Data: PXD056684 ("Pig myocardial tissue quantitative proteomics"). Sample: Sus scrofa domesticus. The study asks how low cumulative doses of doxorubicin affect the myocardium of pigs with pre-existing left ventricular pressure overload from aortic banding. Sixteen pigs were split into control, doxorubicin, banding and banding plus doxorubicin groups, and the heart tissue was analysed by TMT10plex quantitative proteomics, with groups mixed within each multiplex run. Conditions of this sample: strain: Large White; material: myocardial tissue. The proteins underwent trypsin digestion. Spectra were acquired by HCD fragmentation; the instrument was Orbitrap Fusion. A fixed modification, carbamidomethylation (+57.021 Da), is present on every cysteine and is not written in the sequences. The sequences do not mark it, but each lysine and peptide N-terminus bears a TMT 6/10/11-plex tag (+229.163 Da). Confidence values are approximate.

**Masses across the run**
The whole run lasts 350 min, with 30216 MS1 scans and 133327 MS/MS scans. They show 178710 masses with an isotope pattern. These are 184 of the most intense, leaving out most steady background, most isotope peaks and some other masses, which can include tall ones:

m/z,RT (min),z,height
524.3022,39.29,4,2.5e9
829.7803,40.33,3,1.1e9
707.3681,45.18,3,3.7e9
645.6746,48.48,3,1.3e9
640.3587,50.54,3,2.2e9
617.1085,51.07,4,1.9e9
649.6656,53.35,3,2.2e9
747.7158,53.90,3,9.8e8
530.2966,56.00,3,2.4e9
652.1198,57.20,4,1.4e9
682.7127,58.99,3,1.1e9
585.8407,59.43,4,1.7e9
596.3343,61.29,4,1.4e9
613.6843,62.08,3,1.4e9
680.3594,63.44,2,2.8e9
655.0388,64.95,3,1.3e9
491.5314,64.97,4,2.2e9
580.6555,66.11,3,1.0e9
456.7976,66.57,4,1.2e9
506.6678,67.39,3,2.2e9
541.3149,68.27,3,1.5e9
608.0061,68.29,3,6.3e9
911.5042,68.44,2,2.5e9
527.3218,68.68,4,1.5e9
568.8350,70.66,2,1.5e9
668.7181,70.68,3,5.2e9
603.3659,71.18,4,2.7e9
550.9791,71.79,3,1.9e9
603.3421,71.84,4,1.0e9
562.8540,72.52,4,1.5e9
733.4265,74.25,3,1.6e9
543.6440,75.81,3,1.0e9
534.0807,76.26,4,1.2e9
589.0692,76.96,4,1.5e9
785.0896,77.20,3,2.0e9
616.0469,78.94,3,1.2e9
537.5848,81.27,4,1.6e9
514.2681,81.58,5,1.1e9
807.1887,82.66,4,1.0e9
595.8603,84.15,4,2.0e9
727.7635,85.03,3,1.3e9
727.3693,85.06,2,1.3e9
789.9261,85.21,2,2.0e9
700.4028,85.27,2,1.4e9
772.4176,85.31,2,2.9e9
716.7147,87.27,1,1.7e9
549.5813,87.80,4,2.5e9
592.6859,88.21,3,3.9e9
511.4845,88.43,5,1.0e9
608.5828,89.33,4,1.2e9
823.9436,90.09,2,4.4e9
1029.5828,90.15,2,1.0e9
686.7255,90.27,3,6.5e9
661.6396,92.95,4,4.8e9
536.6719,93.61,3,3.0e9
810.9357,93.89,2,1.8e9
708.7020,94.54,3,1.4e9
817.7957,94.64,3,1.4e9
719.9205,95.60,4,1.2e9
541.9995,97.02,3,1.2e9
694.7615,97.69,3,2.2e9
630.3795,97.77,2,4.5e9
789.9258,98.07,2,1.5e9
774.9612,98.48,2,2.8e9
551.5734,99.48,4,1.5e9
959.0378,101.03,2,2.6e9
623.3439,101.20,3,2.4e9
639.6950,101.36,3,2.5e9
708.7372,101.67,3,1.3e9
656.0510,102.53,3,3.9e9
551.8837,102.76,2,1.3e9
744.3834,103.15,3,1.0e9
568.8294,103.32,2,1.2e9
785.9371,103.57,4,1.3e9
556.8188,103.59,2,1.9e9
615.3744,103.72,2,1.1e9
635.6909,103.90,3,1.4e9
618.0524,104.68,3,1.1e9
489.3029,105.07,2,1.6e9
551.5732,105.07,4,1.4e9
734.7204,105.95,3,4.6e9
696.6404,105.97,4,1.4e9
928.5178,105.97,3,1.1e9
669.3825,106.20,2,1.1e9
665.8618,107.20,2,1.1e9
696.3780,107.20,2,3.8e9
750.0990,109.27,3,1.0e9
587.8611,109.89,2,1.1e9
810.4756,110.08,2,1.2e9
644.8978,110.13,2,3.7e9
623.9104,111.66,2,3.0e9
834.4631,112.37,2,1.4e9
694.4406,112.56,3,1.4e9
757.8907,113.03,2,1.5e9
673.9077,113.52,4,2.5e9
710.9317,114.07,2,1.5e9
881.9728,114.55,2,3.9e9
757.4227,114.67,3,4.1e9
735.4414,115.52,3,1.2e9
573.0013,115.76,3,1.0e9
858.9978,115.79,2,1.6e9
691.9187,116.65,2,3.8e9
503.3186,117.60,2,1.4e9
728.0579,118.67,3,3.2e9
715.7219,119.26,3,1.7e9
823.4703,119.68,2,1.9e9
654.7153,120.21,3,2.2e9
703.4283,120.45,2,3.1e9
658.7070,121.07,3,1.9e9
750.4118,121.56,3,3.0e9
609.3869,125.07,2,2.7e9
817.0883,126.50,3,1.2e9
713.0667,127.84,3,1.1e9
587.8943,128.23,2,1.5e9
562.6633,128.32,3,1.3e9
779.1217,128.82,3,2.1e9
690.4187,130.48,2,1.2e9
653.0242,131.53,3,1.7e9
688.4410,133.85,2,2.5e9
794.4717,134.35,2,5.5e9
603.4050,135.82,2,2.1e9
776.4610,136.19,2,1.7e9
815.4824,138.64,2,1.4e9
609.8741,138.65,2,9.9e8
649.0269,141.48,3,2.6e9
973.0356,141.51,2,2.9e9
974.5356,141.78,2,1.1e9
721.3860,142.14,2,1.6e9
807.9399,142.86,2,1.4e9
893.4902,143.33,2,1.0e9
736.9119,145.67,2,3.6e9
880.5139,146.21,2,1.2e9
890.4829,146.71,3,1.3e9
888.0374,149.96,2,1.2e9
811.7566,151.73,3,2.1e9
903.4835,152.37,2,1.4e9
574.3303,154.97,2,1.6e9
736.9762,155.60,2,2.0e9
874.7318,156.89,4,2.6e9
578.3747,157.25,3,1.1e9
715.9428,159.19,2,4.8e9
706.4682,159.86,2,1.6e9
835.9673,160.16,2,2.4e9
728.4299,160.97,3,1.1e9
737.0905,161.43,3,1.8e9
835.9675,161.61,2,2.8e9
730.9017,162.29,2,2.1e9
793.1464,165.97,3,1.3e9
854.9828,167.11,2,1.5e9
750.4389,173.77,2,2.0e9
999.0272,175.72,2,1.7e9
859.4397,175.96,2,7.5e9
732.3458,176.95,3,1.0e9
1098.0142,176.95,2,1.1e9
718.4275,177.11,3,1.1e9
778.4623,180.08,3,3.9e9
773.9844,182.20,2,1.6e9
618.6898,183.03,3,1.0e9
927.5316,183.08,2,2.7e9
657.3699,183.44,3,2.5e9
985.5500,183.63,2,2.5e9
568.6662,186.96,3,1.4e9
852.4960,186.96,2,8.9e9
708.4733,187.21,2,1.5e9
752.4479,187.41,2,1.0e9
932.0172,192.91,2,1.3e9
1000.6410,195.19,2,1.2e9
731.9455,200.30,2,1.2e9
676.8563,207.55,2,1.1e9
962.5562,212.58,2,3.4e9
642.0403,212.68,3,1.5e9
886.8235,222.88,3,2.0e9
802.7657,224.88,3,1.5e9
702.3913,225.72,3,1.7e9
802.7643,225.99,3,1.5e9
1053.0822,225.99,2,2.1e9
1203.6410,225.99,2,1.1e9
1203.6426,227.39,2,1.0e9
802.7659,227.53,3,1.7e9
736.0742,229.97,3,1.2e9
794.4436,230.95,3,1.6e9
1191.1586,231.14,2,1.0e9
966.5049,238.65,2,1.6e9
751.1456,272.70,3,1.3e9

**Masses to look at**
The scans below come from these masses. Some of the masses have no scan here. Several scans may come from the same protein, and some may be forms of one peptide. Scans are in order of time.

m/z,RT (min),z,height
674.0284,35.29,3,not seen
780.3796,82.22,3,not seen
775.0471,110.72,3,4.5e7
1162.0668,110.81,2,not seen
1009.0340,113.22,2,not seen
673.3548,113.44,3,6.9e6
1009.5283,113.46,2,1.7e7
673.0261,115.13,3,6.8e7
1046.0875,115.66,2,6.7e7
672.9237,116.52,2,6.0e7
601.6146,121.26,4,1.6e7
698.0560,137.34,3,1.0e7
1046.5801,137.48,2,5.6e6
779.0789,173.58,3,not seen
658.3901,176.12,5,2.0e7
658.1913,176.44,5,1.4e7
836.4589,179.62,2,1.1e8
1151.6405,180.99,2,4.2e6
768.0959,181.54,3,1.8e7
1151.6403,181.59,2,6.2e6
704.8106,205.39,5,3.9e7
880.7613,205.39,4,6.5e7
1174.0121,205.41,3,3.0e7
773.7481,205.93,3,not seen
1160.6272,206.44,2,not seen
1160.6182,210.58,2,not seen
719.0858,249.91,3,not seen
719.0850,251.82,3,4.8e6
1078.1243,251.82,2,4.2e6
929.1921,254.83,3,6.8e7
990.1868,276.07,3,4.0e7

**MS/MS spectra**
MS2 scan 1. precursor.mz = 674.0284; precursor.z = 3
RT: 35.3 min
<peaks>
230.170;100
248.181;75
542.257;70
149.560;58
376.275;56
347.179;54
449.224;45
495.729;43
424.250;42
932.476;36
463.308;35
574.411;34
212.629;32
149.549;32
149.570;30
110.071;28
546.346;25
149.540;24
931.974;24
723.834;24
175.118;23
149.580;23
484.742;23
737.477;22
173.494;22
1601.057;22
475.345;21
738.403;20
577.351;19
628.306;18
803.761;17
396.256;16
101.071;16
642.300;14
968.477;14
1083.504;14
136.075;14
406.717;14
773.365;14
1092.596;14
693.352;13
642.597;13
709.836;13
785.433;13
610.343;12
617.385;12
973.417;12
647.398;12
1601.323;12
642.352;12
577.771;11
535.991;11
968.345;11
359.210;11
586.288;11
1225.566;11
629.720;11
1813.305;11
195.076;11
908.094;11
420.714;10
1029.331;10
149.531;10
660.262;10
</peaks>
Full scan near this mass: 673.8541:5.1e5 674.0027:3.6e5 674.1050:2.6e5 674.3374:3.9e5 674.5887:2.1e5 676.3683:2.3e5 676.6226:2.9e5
Marked peaks: imm(H) at 110.07; imm(Y) at 136.08; intact tag at 230.17; b1+ at 359.21; y1+ at 376.28; y2+ at 475.35; b6++ at 495.73; y3+ at 574.41; b9++ at 642.30; b10++ at 723.83; y4+ at 737.48; b11++ at 773.37; b6-NH3+ at 973.42
Candidate: EACREDVGHYVVK
Conf.: 0.99
Not ruled out: nothing close

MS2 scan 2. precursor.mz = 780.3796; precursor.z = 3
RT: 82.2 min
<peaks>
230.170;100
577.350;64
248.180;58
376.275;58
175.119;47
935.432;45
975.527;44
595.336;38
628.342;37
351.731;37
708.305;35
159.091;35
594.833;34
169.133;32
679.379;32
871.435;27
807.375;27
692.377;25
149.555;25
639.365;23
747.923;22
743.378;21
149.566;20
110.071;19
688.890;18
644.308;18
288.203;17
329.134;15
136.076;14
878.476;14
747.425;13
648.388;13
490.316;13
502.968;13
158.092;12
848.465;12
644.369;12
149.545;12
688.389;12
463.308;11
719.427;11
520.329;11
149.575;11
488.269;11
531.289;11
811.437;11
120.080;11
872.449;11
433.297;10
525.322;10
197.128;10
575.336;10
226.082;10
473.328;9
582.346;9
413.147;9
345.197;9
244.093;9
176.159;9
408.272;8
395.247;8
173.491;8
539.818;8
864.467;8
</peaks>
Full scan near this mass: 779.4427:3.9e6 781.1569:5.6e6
Marked peaks: imm(W) at 159.09; intact tag at 230.17; b1+ at 345.20; y1+ at 376.28; y2+ at 463.31; y8++ at 488.27; y3+ at 520.33; y4+ at 577.35; b4-CH4SO+ at 644.31; y5+ at 692.38; b4+ at 708.31; b5-CH4SO+ at 743.38; b5+ at 807.38; b6-CH4SO+ at 871.44; y7+ at 878.48; b6+ at 935.43; y8+ at 975.53
Candidate: DSM(+15.99)EVQWNEPVSDGGSK
Conf.: 0.99
Not ruled out: nothing close

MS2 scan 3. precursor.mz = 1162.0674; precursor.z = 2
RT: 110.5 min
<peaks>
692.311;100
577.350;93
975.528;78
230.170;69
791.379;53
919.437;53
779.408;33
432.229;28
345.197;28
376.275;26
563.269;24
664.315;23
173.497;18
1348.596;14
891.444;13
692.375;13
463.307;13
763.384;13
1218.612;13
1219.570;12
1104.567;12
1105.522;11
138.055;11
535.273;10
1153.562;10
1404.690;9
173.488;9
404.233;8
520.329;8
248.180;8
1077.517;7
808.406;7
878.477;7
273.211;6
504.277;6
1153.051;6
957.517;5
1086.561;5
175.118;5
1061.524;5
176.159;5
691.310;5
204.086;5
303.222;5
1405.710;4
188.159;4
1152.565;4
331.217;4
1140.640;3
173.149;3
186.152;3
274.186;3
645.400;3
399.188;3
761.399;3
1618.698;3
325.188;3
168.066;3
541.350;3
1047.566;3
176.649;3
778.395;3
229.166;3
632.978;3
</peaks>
Compared with scan 2, this peptide measures about 16.00 Da lighter. Recurring here: that scan's b1+, y1+, y2+, y3+, y4+, y5+, y7+ and y8+. Moved by the same mass: that scan's b4+ to 692.31, b5+ to 791.38, b6+ to 919.44.
Marked peaks: intact tag at 230.17; b1+ at 345.20; y1+ at 376.28; int PVSD at 399.19; a2+ at 404.23; b2+ at 432.23; y2+ at 463.31; y3+ at 520.33; a3+ at 535.27; b3+ at 563.27; y4+ at 577.35; a4+ at 664.32; b4+ at 692.31; y5+ at 692.38; y6-H2O+ at 761.40; a5+ at 763.38; y6+ at 779.41; b5+ at 791.38; y7+ at 878.48; a6+ at 891.44; b6+ at 919.44; y8-H2O+ at 957.52; y8+ at 975.53; a7+ at 1077.52; y9-H2O+ at 1086.56; y9+ at 1104.57; b7+ at 1105.52; p-H2O++ at 1153.05; p-NH3++ at 1153.56; y10+ at 1218.61; b8+ at 1219.57; b9+ at 1348.60; y11+ at 1404.69
Candidate: DSMEVQWNEPVSDGGSK
Conf.: 0.99
Not ruled out: nothing close

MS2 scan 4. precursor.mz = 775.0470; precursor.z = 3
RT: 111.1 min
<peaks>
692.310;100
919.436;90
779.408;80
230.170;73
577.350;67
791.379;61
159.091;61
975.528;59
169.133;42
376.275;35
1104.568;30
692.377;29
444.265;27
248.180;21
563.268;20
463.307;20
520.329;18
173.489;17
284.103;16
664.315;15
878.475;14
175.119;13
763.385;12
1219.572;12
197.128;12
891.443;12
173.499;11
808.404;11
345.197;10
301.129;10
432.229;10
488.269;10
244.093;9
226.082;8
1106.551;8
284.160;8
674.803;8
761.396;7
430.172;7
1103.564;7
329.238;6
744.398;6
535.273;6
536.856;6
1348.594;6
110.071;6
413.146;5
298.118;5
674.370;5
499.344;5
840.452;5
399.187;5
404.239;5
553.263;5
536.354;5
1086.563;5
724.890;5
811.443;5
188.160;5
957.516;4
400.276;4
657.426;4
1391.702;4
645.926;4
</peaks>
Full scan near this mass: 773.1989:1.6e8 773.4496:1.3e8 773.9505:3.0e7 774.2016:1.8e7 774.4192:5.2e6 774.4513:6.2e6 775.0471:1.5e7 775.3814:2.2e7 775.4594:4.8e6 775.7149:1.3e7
The same neutral mass as scan 3, at another charge. Shared peaks include that scan's y2+, y3+, y4+, y5+, y6+, y7+, y8+ and y9+.
Marked peaks: imm(W) at 159.09; int PV-CO at 169.13; int PV at 197.13; int NE-H2O at 226.08; intact tag at 230.17; int NE at 244.09; int PVS at 284.16; int WN at 301.13; b1+ at 345.20; y1+ at 376.28; int PVSD at 399.19; int WNE at 430.17; b2+ at 432.23; y2+ at 463.31; y8++ at 488.27; y3+ at 520.33; a3+ at 535.27; b3+ at 563.27; y4+ at 577.35; a4+ at 664.32; y5-H2O+ at 674.37; b4+ at 692.31; y5+ at 692.38; y6-H2O+ at 761.40; a5+ at 763.39; y6+ at 779.41; b5+ at 791.38; y7+ at 878.48; a6+ at 891.44; b6+ at 919.44; y8-H2O+ at 957.52; y8+ at 975.53; y9-H2O+ at 1086.56; y9+ at 1104.57; b9+ at 1348.59
Candidate: DSMEVQWNEPVSDGGSK
Conf.: 0.99
Not ruled out: nothing close

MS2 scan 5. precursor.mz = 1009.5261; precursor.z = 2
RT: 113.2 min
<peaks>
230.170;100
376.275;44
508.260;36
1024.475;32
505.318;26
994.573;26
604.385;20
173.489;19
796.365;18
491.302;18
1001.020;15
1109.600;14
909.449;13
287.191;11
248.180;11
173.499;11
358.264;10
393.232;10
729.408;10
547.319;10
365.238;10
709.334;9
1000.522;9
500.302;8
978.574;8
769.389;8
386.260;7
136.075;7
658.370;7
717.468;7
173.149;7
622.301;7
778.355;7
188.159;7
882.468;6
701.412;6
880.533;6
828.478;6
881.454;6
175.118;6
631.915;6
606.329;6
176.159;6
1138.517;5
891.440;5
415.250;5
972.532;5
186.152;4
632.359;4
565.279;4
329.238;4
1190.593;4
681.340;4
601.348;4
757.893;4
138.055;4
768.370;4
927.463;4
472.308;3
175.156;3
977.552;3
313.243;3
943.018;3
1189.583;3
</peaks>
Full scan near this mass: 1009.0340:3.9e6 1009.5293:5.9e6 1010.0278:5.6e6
Marked peaks: imm(Y) at 136.08; intact tag at 230.17; y1-H2O+ at 358.26; a1+ at 365.24; y1+ at 376.28; b1+ at 393.23; y2+ at 505.32; b2+ at 508.26; b3+ at 565.28; y3+ at 604.39; b4+ at 622.30; a5+ at 681.34; b5+ at 709.33; y4+ at 717.47; a6+ at 768.37; b6-H2O+ at 778.36; b6+ at 796.37; y5+ at 880.53; a7+ at 881.45; b7-H2O+ at 891.44; b7+ at 909.45; y6-NH3+ at 977.55; y6+ at 994.57; p-H2O++ at 1000.52; p-NH3++ at 1001.02; b8+ at 1024.48; y7+ at 1109.60; b9+ at 1138.52
Candidate: YDGGSSIN(+0.98)NYIVEK
Conf.: 0.99
Not ruled out: nothing close

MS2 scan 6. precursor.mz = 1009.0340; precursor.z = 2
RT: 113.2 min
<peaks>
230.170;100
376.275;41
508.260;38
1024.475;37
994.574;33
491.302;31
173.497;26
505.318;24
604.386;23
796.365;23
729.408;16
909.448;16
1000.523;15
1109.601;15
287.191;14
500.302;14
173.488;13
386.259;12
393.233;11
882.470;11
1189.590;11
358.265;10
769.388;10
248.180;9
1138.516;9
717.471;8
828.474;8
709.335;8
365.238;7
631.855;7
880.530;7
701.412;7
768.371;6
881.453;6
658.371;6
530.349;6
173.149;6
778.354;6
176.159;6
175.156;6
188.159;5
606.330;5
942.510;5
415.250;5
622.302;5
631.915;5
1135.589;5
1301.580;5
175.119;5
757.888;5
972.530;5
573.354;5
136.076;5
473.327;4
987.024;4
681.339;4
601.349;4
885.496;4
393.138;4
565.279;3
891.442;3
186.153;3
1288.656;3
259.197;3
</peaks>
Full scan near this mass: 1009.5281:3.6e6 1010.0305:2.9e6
Compared with scan 5, this peptide measures about 0.98 Da lighter. Recurring here: scan 5's b6+, b7+, y1+, y2+, y3+, y4+, y5+ and y6+.
Marked peaks: imm(Y) at 136.08; intact tag at 230.17; y1-H2O+ at 358.27; a1+ at 365.24; y1+ at 376.28; b1+ at 393.23; y2+ at 505.32; b2+ at 508.26; b3+ at 565.28; y3+ at 604.39; b4+ at 622.30; a5+ at 681.34; b5+ at 709.34; y4+ at 717.47; a6+ at 768.37; b6-H2O+ at 778.35; b6+ at 796.37; y5+ at 880.53; a7+ at 881.45; b7-H2O+ at 891.44; b7+ at 909.45; y6+ at 994.57; p-NH3++ at 1000.52
Candidate: YDGGSSINNYIVEK
Conf.: 0.99
Not ruled out: nothing close

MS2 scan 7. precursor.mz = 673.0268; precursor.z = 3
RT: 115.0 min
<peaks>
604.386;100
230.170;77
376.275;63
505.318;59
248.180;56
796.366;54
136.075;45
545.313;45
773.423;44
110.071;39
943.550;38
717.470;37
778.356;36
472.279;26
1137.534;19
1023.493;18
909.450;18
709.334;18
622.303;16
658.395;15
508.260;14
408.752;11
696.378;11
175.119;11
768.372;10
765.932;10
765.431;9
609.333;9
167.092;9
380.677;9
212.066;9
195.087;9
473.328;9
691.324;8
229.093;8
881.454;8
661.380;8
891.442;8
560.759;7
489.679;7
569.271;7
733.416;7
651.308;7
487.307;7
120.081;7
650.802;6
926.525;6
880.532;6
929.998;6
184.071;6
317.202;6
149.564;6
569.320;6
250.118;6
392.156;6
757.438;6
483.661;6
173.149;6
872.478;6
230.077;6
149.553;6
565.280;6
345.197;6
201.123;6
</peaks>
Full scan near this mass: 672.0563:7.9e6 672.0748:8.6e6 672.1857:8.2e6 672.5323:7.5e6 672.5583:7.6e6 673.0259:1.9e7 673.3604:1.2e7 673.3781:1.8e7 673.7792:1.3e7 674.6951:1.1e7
Same neutral mass as scan 6, in a different charge state, but 2 min later. The peaks in common include that scan's b5+, b6+, b7+, y1+, y2+, y3+, y4+ and y5+.
Marked peaks: imm(Y) at 136.08; int SI at 201.12; int NN at 229.09; int DGG at 230.08; intact tag at 230.17; y1+ at 376.28; int NNY at 392.16; y2-H2O+ at 487.31; y2+ at 505.32; b2+ at 508.26; b3+ at 565.28; y3+ at 604.39; b4+ at 622.30; b5-H2O+ at 691.32; b5+ at 709.33; y4+ at 717.47; a6+ at 768.37; b6-H2O+ at 778.36; b6+ at 796.37; y5+ at 880.53; a7+ at 881.45; b7-H2O+ at 891.44; b7+ at 909.45; b8+ at 1023.49; b9+ at 1137.53
Candidate: YDGGSSINNYIVEK
Conf.: 0.99
Not ruled out: nothing close

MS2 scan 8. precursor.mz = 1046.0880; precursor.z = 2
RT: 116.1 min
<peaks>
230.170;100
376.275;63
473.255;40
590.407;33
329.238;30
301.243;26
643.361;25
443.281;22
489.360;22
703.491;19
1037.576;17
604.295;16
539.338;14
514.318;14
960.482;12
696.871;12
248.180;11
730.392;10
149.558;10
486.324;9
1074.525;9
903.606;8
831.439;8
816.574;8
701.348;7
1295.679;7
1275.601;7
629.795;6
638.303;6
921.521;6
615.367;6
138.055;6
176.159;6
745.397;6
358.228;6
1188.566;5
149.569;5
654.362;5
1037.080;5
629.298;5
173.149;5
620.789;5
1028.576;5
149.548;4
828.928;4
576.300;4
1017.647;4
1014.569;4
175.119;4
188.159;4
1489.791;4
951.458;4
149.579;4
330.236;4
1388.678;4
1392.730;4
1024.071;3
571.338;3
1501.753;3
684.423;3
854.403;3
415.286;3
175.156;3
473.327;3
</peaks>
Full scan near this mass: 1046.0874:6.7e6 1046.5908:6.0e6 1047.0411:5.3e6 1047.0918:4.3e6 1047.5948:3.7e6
Marked peaks: intact tag at 230.17; a1+ at 301.24; b1+ at 329.24; y1+ at 376.28; a2+ at 415.29; b2+ at 443.28; a3+ at 486.32; y2+ at 489.36; b3+ at 514.32; y3+ at 590.41; a4+ at 615.37; b4+ at 643.36; y4+ at 703.49; b5+ at 730.39; y5+ at 816.57; b6+ at 831.44; y6+ at 903.61; b7+ at 960.48; y7+ at 1017.65; p-H2O++ at 1037.08; p-NH3++ at 1037.58; b8+ at 1074.53; b9+ at 1188.57; b10+ at 1275.60; b11+ at 1388.68
Candidate: VNAESTENNSLLTIK
Conf.: 0.99
Not ruled out: nothing close

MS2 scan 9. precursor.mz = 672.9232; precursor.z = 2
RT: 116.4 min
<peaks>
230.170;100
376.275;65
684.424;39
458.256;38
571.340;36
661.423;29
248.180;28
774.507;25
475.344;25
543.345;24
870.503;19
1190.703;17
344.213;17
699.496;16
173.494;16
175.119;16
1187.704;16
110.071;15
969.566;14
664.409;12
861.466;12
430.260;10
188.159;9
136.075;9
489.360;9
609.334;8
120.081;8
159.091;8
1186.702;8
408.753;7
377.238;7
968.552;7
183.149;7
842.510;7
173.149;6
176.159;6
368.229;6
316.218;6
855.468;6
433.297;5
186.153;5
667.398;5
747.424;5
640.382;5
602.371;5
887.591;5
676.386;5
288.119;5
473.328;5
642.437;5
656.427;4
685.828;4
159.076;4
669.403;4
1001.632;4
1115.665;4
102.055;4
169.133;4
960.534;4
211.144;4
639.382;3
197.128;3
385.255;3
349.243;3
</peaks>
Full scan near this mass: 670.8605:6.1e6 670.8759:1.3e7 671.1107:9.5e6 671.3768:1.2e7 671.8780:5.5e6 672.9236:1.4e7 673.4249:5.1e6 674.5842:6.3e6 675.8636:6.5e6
Marked peaks: imm(W) at 159.09; intact tag at 230.17; a1+ at 316.22; b1+ at 344.21; y1+ at 376.28; a2+ at 430.26; b2+ at 458.26; y2+ at 475.34; a3+ at 543.35; b3+ at 571.34; a4+ at 656.43; y3+ at 661.42; p-NH3++ at 664.41; b4-NH3+ at 667.40; b4+ at 684.42; y4+ at 774.51; a5+ at 842.51; b5+ at 870.50; y5+ at 887.59; b6+ at 969.57; y6+ at 1001.63
Candidate: NNILWVK
Conf.: 0.99
Not ruled out: nothing close

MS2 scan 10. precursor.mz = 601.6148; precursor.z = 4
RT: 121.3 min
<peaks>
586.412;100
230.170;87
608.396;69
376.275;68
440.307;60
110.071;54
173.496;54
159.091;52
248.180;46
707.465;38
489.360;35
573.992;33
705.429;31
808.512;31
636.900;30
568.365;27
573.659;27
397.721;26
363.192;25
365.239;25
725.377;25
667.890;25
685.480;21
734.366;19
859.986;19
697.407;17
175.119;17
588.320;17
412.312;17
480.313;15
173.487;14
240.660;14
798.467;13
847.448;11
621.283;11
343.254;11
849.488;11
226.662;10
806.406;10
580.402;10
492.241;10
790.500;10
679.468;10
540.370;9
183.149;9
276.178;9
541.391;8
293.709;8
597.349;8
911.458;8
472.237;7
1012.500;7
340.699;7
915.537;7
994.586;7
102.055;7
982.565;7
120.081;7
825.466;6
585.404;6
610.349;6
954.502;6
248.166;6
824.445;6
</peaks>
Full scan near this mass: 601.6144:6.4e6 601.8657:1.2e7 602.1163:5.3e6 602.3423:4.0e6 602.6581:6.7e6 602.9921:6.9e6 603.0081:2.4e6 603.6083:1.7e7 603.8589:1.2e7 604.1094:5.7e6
Marked peaks: imm(H) at 110.07; imm(W) at 159.09; intact tag at 230.17; y3++ at 293.71; y1+ at 376.28; a2+ at 412.31; b2+ at 440.31; y2+ at 489.36; b11+++ at 573.66; b11+++ 13C at 573.99; a4+ at 580.40; y3+ at 586.41; int KDD at 588.32; b4+ at 608.40; int HKD at 610.35; y7++ at 636.90; a5+ at 679.47; y4+ at 685.48; y8++ at 705.43; b5+ at 707.47; int HKDD at 725.38; b6-H2O+ at 790.50; y9++ at 798.47; b6+ at 808.51; b11++ at 859.99; y6+ at 915.54; y13++ at 982.57; b7+ at 994.59
Candidate: PIPAVTWHKDDVPLK
Conf.: 0.99
Not ruled out: nothing close

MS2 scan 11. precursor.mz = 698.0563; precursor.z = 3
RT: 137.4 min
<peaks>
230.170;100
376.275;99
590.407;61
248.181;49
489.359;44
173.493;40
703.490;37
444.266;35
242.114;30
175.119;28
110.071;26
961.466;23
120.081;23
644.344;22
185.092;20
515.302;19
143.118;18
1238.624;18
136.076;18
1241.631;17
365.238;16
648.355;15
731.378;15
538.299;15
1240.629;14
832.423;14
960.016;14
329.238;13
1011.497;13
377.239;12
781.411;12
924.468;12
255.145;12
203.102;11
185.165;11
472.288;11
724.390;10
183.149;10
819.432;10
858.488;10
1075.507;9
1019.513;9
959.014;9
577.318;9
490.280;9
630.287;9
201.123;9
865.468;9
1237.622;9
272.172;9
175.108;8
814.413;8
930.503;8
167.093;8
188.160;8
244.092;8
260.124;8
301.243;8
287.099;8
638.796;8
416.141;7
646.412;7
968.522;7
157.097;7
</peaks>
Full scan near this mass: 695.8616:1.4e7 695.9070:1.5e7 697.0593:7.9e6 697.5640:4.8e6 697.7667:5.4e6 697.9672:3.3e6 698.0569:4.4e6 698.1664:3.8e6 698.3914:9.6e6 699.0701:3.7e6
Relative to scan 8, this peptide measures about 0.99 Da heavier. The peaks in common include that scan's b1+, y1+, y2+, y3+ and y4+. Shifted by that mass: scan 8's b2+ to 444.27, b3+ to 515.30, b4+ to 644.34, b5+ to 731.38, b6+ to 832.42.
Marked peaks: intact tag at 230.17; a1+ at 301.24; b1+ at 329.24; y1+ at 376.28; b2+ at 444.27; y2+ at 489.36; b3+ at 515.30; y3+ at 590.41; b4+ at 644.34; y4+ at 703.49; b5+ at 731.38; b6-H2O+ at 814.41; b6+ at 832.42; b7+ at 961.47; b8+ at 1075.51
Candidate: VN(+0.98)AESTENNSLLTIK
Conf.: 0.99
Not ruled out: nothing close

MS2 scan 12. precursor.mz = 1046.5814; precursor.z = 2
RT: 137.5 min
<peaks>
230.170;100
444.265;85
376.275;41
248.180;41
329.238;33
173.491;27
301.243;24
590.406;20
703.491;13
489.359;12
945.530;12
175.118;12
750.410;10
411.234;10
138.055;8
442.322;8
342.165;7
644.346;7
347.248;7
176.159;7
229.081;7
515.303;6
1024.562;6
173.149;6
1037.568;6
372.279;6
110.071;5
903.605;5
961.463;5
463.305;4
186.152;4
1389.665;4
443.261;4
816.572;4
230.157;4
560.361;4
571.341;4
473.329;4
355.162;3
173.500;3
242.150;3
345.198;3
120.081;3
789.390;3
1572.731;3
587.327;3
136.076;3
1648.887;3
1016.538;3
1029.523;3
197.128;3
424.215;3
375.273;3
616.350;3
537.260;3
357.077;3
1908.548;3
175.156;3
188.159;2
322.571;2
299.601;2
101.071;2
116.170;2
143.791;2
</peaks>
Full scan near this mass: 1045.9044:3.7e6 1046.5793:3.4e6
Same neutral mass as scan 11, in a different charge state and at about the same time. Recurring here: that scan's b2+, b3+, b4+, b7+, y1+, y2+, y3+ and y4+.
Marked peaks: intact tag at 230.17; a1+ at 301.24; b1+ at 329.24; y1+ at 376.28; b2+ at 444.27; y2+ at 489.36; b3+ at 515.30; y3+ at 590.41; a4+ at 616.35; b4+ at 644.35; y4+ at 703.49; y5+ at 816.57; y6+ at 903.61; b7+ at 961.46; p-H2O++ at 1037.57; b11+ at 1389.67; y13+ at 1648.89
Candidate: VN(+0.98)AESTENNSLLTIK
Conf.: 0.99
Not ruled out: nothing close

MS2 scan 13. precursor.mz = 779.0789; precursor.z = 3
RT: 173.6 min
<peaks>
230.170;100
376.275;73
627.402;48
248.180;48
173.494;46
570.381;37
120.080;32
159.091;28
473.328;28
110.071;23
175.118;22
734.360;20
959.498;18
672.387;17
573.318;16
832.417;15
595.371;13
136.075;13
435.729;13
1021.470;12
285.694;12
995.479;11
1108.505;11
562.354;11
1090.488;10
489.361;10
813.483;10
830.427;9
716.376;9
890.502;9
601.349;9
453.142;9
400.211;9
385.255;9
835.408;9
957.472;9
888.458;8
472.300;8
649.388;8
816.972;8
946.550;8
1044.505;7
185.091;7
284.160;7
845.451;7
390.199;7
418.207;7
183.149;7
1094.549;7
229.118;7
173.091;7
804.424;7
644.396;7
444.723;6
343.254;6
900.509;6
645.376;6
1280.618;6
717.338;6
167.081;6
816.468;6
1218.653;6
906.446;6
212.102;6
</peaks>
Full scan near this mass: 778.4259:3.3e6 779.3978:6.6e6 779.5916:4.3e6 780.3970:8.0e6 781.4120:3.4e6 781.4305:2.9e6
Marked peaks: imm(W) at 159.09; intact tag at 230.17; y3++ at 285.69; y1+ at 376.28; y2+ at 473.33; y3+ at 570.38; y4+ at 627.40; b4+ at 734.36; y5+ at 813.48; b5+ at 835.41; y6+ at 900.51; b6+ at 906.45; b7-CH4SO+ at 957.47; b7+ at 1021.47; b8-CH4SO+ at 1044.51; b8-H2O+ at 1090.49; b8+ at 1108.51
Candidate: M(+15.99)EEVTADSITLSWGPPK
Conf.: 0.99
Not ruled out: nothing close
Further peaks fit a co-eluting peptide: GTGGVDTAAVADVYDISNIDR (3+), giving y1+ at 175.12; b5+ at 601.35; b6+ at 716.38; y7+ at 832.42; b8+ at 888.46; b9+ at 959.50; y8+ at 995.48; y9+ at 1094.55; y11+ at 1280.62

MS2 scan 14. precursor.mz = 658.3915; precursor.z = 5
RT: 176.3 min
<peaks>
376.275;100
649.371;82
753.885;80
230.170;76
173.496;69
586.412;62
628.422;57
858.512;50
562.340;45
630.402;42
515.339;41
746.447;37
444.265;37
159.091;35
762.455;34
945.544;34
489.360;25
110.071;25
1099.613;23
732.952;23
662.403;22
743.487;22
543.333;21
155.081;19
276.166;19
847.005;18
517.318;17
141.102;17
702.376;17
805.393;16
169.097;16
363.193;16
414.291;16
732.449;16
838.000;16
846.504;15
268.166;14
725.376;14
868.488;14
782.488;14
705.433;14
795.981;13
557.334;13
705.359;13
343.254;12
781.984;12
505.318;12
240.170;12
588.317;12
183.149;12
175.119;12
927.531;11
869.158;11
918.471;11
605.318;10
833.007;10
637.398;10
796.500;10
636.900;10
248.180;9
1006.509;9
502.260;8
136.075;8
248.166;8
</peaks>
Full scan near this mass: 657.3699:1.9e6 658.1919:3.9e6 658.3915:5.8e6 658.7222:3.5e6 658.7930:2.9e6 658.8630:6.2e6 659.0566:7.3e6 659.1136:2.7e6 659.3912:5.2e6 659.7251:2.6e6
Marked peaks: imm(H) at 110.07; imm(W) at 159.09; intact tag at 230.17; int PAV at 268.17; y1+ at 376.28; b2+ at 444.27; y2+ at 489.36; a3+ at 515.34; b3+ at 543.33; b8++ at 557.33; y3+ at 586.41; int KDD at 588.32; y7++ at 636.90; y7++ 13C at 637.40; b10++ at 662.40; y8++ at 705.43; int HKDD at 725.38; b12++ at 746.45; b13++ at 795.98; b14-NH3++ at 838.00; b14++ at 846.50; b14++ 13C at 847.01
Candidate: VDVPFIGRPIPAVTWHKDDVPLK picked at isotope +1
Conf.: 0.99
Not ruled out: nothing close

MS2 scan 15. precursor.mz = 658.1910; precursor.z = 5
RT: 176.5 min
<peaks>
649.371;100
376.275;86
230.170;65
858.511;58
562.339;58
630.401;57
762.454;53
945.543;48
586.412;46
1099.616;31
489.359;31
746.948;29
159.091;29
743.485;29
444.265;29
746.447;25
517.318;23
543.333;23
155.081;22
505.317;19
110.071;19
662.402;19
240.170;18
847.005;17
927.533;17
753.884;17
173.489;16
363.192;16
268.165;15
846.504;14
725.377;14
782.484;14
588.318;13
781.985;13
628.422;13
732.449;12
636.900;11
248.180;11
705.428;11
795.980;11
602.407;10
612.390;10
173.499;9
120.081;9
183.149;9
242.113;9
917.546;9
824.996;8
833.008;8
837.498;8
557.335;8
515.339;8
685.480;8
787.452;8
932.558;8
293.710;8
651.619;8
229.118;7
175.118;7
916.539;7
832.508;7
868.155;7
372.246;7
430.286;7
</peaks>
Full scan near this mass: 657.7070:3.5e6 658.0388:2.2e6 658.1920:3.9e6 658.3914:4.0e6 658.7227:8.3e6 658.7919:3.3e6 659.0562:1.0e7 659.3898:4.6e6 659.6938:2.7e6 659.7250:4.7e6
Relative to scan 10, this peptide measures about 883.49 Da heavier. Recurring here: scan 10's y1+, y2+, y3+, y3++, y4+, y7++ and y8++. Shifted by that mass, divided by the ion's charge: that scan's b11+++ to 868.16 (b19+++ here).
Marked peaks: imm(H) at 110.07; imm(F) at 120.08; imm(W) at 159.09; intact tag at 230.17; int PAV at 268.17; y3++ at 293.71; y1+ at 376.28; b2+ at 444.27; y2+ at 489.36; a3+ at 515.34; b3+ at 543.33; b8++ at 557.34; y3+ at 586.41; int KDD at 588.32; y7++ at 636.90; b10++ at 662.40; y4+ at 685.48; y8++ at 705.43; int HKDD at 725.38; b12++ at 746.45; b12++ 13C at 746.95; b5+ at 787.45; b13++ at 795.98; b14-H2O++ at 837.50; b14++ at 846.50; b14++ 13C at 847.01; b19+++ at 868.16
Candidate: VDVPFIGRPIPAVTWHKDDVPLK
Conf.: 0.99
Not ruled out: nothing close
Further peaks fit a co-eluting peptide: SISIIDSPGILSGEK (3+), giving b2+ at 430.29; y2+ at 505.32; b3+ at 517.32; y3+ at 562.34; b4+ at 630.40; y4+ at 649.37; b5+ at 743.49; y5+ at 762.45; b6+ at 858.51; y7+ at 932.56; b7+ at 945.54; b9+ at 1099.62

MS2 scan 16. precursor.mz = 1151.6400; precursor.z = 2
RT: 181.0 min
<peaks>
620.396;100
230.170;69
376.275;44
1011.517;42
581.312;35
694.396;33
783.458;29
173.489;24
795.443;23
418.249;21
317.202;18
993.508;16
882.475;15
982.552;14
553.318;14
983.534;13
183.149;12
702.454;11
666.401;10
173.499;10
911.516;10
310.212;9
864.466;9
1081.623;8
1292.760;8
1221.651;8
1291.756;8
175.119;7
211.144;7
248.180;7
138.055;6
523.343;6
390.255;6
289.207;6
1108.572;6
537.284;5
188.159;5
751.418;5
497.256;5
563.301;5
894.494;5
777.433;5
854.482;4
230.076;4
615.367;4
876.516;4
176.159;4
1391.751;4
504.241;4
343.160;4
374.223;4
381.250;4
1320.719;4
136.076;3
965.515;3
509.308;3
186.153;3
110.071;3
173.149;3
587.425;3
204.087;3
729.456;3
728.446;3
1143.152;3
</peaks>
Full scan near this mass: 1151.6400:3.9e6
Marked peaks: imm(Y) at 136.08; int PI-CO at 183.15; int PI at 211.14; intact tag at 230.17; a1+ at 289.21; int PIV at 310.21; b1+ at 317.20; y1+ at 376.28; int PIVA at 381.25; a2+ at 390.26; b2+ at 418.25; int PIVAQ at 509.31; y2+ at 523.34; a3+ at 553.32; b3-H2O+ at 563.30; b3+ at 581.31; y3+ at 620.40; a4+ at 666.40; b4+ at 694.40; b5-H2O+ at 777.43; y4+ at 783.46; b5+ at 795.44; a6+ at 854.48; b6-H2O+ at 864.47; b6+ at 882.48; y5-NH3+ at 894.49; y5+ at 911.52; y6+ at 982.55; b7-H2O+ at 993.51; b7+ at 1011.52; y7+ at 1081.62; b8+ at 1108.57; b9+ at 1221.65; y9+ at 1291.76; y9+ 13C at 1292.76; b10+ at 1320.72; b11+ at 1391.75
Candidate: STYLTSEPIVAQYPFK
Conf.: 0.99
Not ruled out: nothing close

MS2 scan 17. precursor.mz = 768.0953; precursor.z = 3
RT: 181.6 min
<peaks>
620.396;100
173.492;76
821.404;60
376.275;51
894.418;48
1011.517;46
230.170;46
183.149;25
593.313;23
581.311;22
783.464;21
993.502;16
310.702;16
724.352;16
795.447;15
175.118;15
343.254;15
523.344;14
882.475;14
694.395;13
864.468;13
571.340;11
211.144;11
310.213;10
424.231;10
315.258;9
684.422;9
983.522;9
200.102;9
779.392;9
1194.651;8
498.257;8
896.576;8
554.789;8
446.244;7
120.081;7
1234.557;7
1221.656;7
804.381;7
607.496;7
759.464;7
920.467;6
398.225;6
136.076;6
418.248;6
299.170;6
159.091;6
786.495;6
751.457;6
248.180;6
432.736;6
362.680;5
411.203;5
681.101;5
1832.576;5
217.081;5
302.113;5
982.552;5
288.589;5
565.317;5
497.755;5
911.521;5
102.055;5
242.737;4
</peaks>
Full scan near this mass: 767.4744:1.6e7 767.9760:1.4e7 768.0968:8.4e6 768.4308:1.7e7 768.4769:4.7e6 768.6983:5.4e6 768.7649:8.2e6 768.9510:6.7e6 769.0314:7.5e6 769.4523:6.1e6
The same neutral mass as scan 16, in a different charge state. The peaks in common include scan 16's b7+, b9+, y1+, y2+, y3+, y4+, y5+ and y6+.
Marked peaks: imm(E) at 102.06; imm(F) at 120.08; imm(Y) at 136.08; intact tag at 230.17; int VAQ at 299.17; int PIV at 310.21; y3++ at 310.70; y1+ at 376.28; b2+ at 418.25; y2+ at 523.34; b3+ at 581.31; y3+ at 620.40; b4+ at 694.40; y4+ at 783.46; b5+ at 795.45; b6-H2O+ at 864.47; b6+ at 882.48; y5+ at 911.52; y6+ at 982.55; a7+ at 983.52; b7-H2O+ at 993.50; b7+ at 1011.52; b9+ at 1221.66
Candidate: STYLTSEPIVAQYPFK
Conf.: 0.99
Not ruled out: nothing close
Further peaks fit a co-eluting peptide: DTFWDVDGSMVPPEWHR (3+), giving y1+ at 175.12; b2+ at 446.24; y3+ at 498.26; b3+ at 593.31; y5+ at 724.35; b4+ at 779.39; y6+ at 821.40; b5+ at 894.42; y7+ at 920.47

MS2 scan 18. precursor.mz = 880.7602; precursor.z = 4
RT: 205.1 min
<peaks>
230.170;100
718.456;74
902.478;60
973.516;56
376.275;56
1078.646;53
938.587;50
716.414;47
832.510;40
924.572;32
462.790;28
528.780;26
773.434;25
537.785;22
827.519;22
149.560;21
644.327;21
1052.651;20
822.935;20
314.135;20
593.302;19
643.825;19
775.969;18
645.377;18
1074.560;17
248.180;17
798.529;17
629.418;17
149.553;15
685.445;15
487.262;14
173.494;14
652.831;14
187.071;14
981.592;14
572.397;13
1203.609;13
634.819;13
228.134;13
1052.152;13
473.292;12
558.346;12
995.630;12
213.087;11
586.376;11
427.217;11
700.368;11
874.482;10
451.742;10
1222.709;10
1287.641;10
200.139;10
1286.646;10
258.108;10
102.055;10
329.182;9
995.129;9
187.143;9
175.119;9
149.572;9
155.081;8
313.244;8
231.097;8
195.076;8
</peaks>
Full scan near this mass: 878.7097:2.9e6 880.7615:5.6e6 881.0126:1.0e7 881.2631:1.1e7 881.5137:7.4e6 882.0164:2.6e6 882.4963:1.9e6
Marked peaks: imm(E) at 102.06; int PG at 155.08; int GE at 187.07; int LN-CO at 200.14; int TE-H2O at 213.09; int LN at 228.13; intact tag at 230.17; int TE at 231.10; int AGE at 258.11; int TLN at 329.18; y1+ at 376.28; y7++ at 462.79; int DK at 473.29; b3+ at 558.35; y3+ at 572.40; int LDK at 586.38; y4+ at 629.42; b4+ at 645.38; int VLDK at 685.45; b5+ at 716.41; y10++ at 718.46; b6+ at 773.43; y11++ at 775.97; y6+ at 827.52; y12++ at 832.51; a7+ at 874.48; b7+ at 902.48; y7+ at 924.57; y14++ at 938.59; b8+ at 973.52; y8+ at 981.59; y15++ at 995.13; y15++ 13C at 995.63; y16++ at 1052.15; y16++ 13C at 1052.65; b9+ at 1074.56; y9+ at 1078.65; b10+ at 1203.61; b11-H2O+ at 1286.65; b11-H2O+ 13C at 1287.64
Candidate: LTNSAGEATETLNIIVLDKPGPPTGPVK
Conf.: 0.99
Not ruled out: nothing close

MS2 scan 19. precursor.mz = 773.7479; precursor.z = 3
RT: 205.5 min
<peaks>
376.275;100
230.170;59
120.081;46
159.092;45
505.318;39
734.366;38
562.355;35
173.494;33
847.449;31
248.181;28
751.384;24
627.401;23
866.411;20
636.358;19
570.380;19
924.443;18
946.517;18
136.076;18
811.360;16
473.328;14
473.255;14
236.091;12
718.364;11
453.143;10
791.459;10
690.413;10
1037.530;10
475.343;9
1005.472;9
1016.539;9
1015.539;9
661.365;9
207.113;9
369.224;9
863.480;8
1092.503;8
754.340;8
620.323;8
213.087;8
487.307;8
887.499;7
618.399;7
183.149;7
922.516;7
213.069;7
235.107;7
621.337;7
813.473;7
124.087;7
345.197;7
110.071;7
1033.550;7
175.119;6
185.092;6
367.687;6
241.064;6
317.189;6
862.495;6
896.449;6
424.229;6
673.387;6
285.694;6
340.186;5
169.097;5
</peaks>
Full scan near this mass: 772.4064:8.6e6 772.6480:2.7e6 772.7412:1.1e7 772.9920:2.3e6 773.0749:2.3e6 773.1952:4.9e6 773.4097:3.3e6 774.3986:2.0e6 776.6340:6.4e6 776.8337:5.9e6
Compared with scan 13, the neutral mass is about 15.99 Da lighter. Recurring here: scan 13's y1+, y2+, y3+, y3++, y4+ and y5+. Shifted by that mass: that scan's b4+ to 718.36, b7+ to 1005.47, b8+ to 1092.50.
Marked peaks: imm(W) at 159.09; intact tag at 230.17; y3++ at 285.69; y1+ at 376.28; y2+ at 473.33; y3+ at 570.38; y4+ at 627.40; b4+ at 718.36; y5+ at 813.47; b7+ at 1005.47; b8+ at 1092.50
Candidate: MEEVTADSITLSWGPPK
Conf.: 0.99
Not ruled out: nothing close
Further peaks fit a co-eluting peptide: DQFNLVSFSGEATQWK (3+), giving b2+ at 473.26; y2+ at 562.36; b3+ at 620.32; y3+ at 690.41; b4+ at 734.37; y4+ at 791.46; b5+ at 847.45; y5+ at 862.50; b6+ at 946.52; b7+ at 1033.55

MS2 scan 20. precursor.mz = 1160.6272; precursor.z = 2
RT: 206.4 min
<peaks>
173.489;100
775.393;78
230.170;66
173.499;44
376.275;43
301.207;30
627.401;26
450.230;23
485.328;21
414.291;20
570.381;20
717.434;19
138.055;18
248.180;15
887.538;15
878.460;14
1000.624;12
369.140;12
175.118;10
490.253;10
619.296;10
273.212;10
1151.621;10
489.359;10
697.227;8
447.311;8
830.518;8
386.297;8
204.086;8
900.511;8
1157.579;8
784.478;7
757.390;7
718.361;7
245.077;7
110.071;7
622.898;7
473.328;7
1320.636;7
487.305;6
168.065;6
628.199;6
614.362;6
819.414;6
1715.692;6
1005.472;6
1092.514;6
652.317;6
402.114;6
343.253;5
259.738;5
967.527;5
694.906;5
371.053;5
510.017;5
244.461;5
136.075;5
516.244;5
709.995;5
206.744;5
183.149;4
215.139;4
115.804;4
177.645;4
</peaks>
Marked peaks: intact tag at 230.17; y1+ at 376.28; y2+ at 473.33; b2+ at 490.25; y3+ at 570.38; y9++ at 614.36; b3+ at 619.30; y4+ at 627.40; b4+ at 718.36; b5+ at 819.41; y6+ at 900.51; b7+ at 1005.47; b8+ at 1092.51
Candidate: MEEVTADSITLSWGPPK picked at isotope +1
Conf.: 0.90
Not ruled out: nothing close

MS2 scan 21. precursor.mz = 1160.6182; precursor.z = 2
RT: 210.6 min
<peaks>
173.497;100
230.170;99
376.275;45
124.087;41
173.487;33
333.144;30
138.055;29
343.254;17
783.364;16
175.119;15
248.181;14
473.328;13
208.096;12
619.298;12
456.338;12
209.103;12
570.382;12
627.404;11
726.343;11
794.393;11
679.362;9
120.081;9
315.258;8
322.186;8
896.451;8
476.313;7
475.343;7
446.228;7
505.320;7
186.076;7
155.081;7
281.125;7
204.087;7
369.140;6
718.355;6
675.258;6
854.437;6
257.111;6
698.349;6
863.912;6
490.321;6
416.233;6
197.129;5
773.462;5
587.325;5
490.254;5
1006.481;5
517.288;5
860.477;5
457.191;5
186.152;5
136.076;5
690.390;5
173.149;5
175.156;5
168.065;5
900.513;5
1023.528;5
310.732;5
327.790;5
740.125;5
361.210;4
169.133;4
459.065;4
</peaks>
Marked peaks: intact tag at 230.17; b1+ at 361.21; y1+ at 376.28; y2+ at 473.33; b2+ at 490.25; y3+ at 570.38; b3+ at 619.30; y4+ at 627.40; y6+ at 900.51
Candidate: MEEVTADSITLSWGPPK picked at isotope +1
Conf.: 0.90
Not ruled out: nothing close

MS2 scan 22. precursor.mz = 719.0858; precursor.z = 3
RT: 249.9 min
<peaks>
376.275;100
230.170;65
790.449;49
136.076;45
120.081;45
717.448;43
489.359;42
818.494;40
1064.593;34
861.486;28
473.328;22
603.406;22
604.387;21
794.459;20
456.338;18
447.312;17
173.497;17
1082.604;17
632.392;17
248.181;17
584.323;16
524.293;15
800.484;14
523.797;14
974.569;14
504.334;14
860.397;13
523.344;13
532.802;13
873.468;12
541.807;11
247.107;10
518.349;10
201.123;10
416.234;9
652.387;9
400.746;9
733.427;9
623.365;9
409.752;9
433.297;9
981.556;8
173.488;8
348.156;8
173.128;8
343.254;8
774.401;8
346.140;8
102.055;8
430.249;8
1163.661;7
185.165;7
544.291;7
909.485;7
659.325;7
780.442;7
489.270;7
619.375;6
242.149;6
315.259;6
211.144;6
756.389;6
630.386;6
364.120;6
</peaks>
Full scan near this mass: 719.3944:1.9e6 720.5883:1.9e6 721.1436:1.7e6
Marked peaks: imm(E) at 102.06; imm(F) at 120.08; imm(Y) at 136.08; int TV-CO at 173.13; int TV at 201.12; intact tag at 230.17; int LAG at 242.15; a1+ at 315.26; b1+ at 343.25; y1+ at 376.28; b2+ at 456.34; y2+ at 489.36; b3+ at 603.41; y3+ at 604.39; b4+ at 717.45; y4+ at 733.43; y5+ at 790.45; b5-H2O+ at 800.48; b5+ at 818.49; y6+ at 861.49; y7+ at 974.57; b6+ at 981.56; b7-H2O+ at 1064.59; b7+ at 1082.60; b8-H2O+ at 1163.66
Candidate: LLFNTYTVLAGEDLK
Conf.: 0.99
Not ruled out: nothing close

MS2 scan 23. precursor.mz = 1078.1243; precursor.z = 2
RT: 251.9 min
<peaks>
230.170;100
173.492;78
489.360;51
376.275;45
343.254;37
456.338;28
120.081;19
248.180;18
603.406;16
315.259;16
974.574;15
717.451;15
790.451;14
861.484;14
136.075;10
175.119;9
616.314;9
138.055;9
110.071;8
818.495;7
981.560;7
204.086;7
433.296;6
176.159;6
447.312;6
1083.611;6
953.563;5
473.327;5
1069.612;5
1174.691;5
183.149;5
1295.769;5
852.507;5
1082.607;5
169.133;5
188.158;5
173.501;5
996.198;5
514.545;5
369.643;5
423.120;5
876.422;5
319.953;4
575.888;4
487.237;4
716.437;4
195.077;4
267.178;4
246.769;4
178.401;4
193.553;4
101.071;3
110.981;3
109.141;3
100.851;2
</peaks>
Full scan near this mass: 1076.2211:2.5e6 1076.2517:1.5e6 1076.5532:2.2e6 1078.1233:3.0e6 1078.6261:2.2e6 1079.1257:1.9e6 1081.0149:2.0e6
Same neutral mass as scan 22, at another charge, but 2 min later. Recurring here: scan 22's b5+, b6+, b7+, y1+, y2+, y5+, y6+ and y7+.
Marked peaks: imm(F) at 120.08; imm(Y) at 136.08; intact tag at 230.17; a1+ at 315.26; b1+ at 343.25; y1+ at 376.28; b2+ at 456.34; y2+ at 489.36; b3+ at 603.41; b4+ at 717.45; y5+ at 790.45; b5+ at 818.50; y6+ at 861.48; a6+ at 953.56; y7+ at 974.57; b6+ at 981.56; p-NH3++ at 1069.61; b7+ at 1082.61; b7+ 13C at 1083.61; y9+ at 1174.69
Candidate: LLFNTYTVLAGEDLK
Conf.: 0.99
Not ruled out: nothing close

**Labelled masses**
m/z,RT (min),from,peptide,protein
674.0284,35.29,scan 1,EACREDVGHYVVK,Titin (A0A8D1CN76)
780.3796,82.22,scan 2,DSM(+15.99)EVQWNEPVSDGGSK,Titin (A0A8D1CN76)
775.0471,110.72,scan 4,DSMEVQWNEPVSDGGSK,Titin (A0A8D1CN76)
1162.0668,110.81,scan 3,DSMEVQWNEPVSDGGSK,Titin (A0A8D1CN76)
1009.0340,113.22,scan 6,YDGGSSINNYIVEK,Titin (A0A8D1CN76)
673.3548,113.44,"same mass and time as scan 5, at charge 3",YDGGSSIN(+0.98)NYIVEK,Titin (A0A8D1CN76)
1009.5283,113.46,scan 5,YDGGSSIN(+0.98)NYIVEK,Titin (A0A8D1CN76)
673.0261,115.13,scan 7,YDGGSSINNYIVEK,Titin (A0A8D1CN76)
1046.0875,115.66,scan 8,VNAESTENNSLLTIK,Titin (A0A8D1CN76)
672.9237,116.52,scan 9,NNILWVK,Titin (A0A8D1CN76)
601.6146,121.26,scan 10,PIPAVTWHKDDVPLK,Titin (A0A8D1CN76)
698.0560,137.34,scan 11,VN(+0.98)AESTENNSLLTIK,Titin (A0A8D1CN76)
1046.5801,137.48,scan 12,VN(+0.98)AESTENNSLLTIK,Titin (A0A8D1CN76)
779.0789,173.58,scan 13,M(+15.99)EEVTADSITLSWGPPK,Titin (A0A8D1CN76)
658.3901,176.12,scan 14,VDVPFIGRPIPAVTWHKDDVPLK picked at isotope +1,Titin (A0A8D1CN76)
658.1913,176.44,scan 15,VDVPFIGRPIPAVTWHKDDVPLK,Titin (A0A8D1CN76)
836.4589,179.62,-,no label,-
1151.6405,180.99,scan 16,STYLTSEPIVAQYPFK,Titin (A0A8D1CN76)
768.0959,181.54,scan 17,STYLTSEPIVAQYPFK,Titin (A0A8D1CN76)
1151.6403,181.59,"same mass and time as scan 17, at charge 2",STYLTSEPIVAQYPFK,Titin (A0A8D1CN76)
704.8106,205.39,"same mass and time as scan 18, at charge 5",LTNSAGEATETLNIIVLDKPGPPTGPVK,Titin (A0A8D1CN76)
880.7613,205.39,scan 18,LTNSAGEATETLNIIVLDKPGPPTGPVK,Titin (A0A8D1CN76)
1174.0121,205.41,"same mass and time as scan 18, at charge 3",LTNSAGEATETLNIIVLDKPGPPTGPVK,Titin (A0A8D1CN76)
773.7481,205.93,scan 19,MEEVTADSITLSWGPPK,Titin (A0A8D1CN76)
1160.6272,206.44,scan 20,MEEVTADSITLSWGPPK picked at isotope +1,Titin (A0A8D1CN76)
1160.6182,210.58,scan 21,MEEVTADSITLSWGPPK picked at isotope +1,Titin (A0A8D1CN76)
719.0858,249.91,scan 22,LLFNTYTVLAGEDLK,Titin (A0A8D1CN76)
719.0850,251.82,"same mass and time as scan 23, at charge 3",LLFNTYTVLAGEDLK,Titin (A0A8D1CN76)
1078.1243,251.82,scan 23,LLFNTYTVLAGEDLK,Titin (A0A8D1CN76)
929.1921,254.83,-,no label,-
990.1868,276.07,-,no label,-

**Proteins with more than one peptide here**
- Scans 1, 2, 3, 4, 5, 6, 7, 8, 9, 10, 11, 12, 13, 14, 15, 16, 17, 18, 19, 20, 21, 22 and 23: 11 peptides of Titin (A0A8D1CN76). These scans cover residues 15749-15786, 15791-15877, 15921-15936, 15952-15968 and 15980-15986 of its 27023 residues.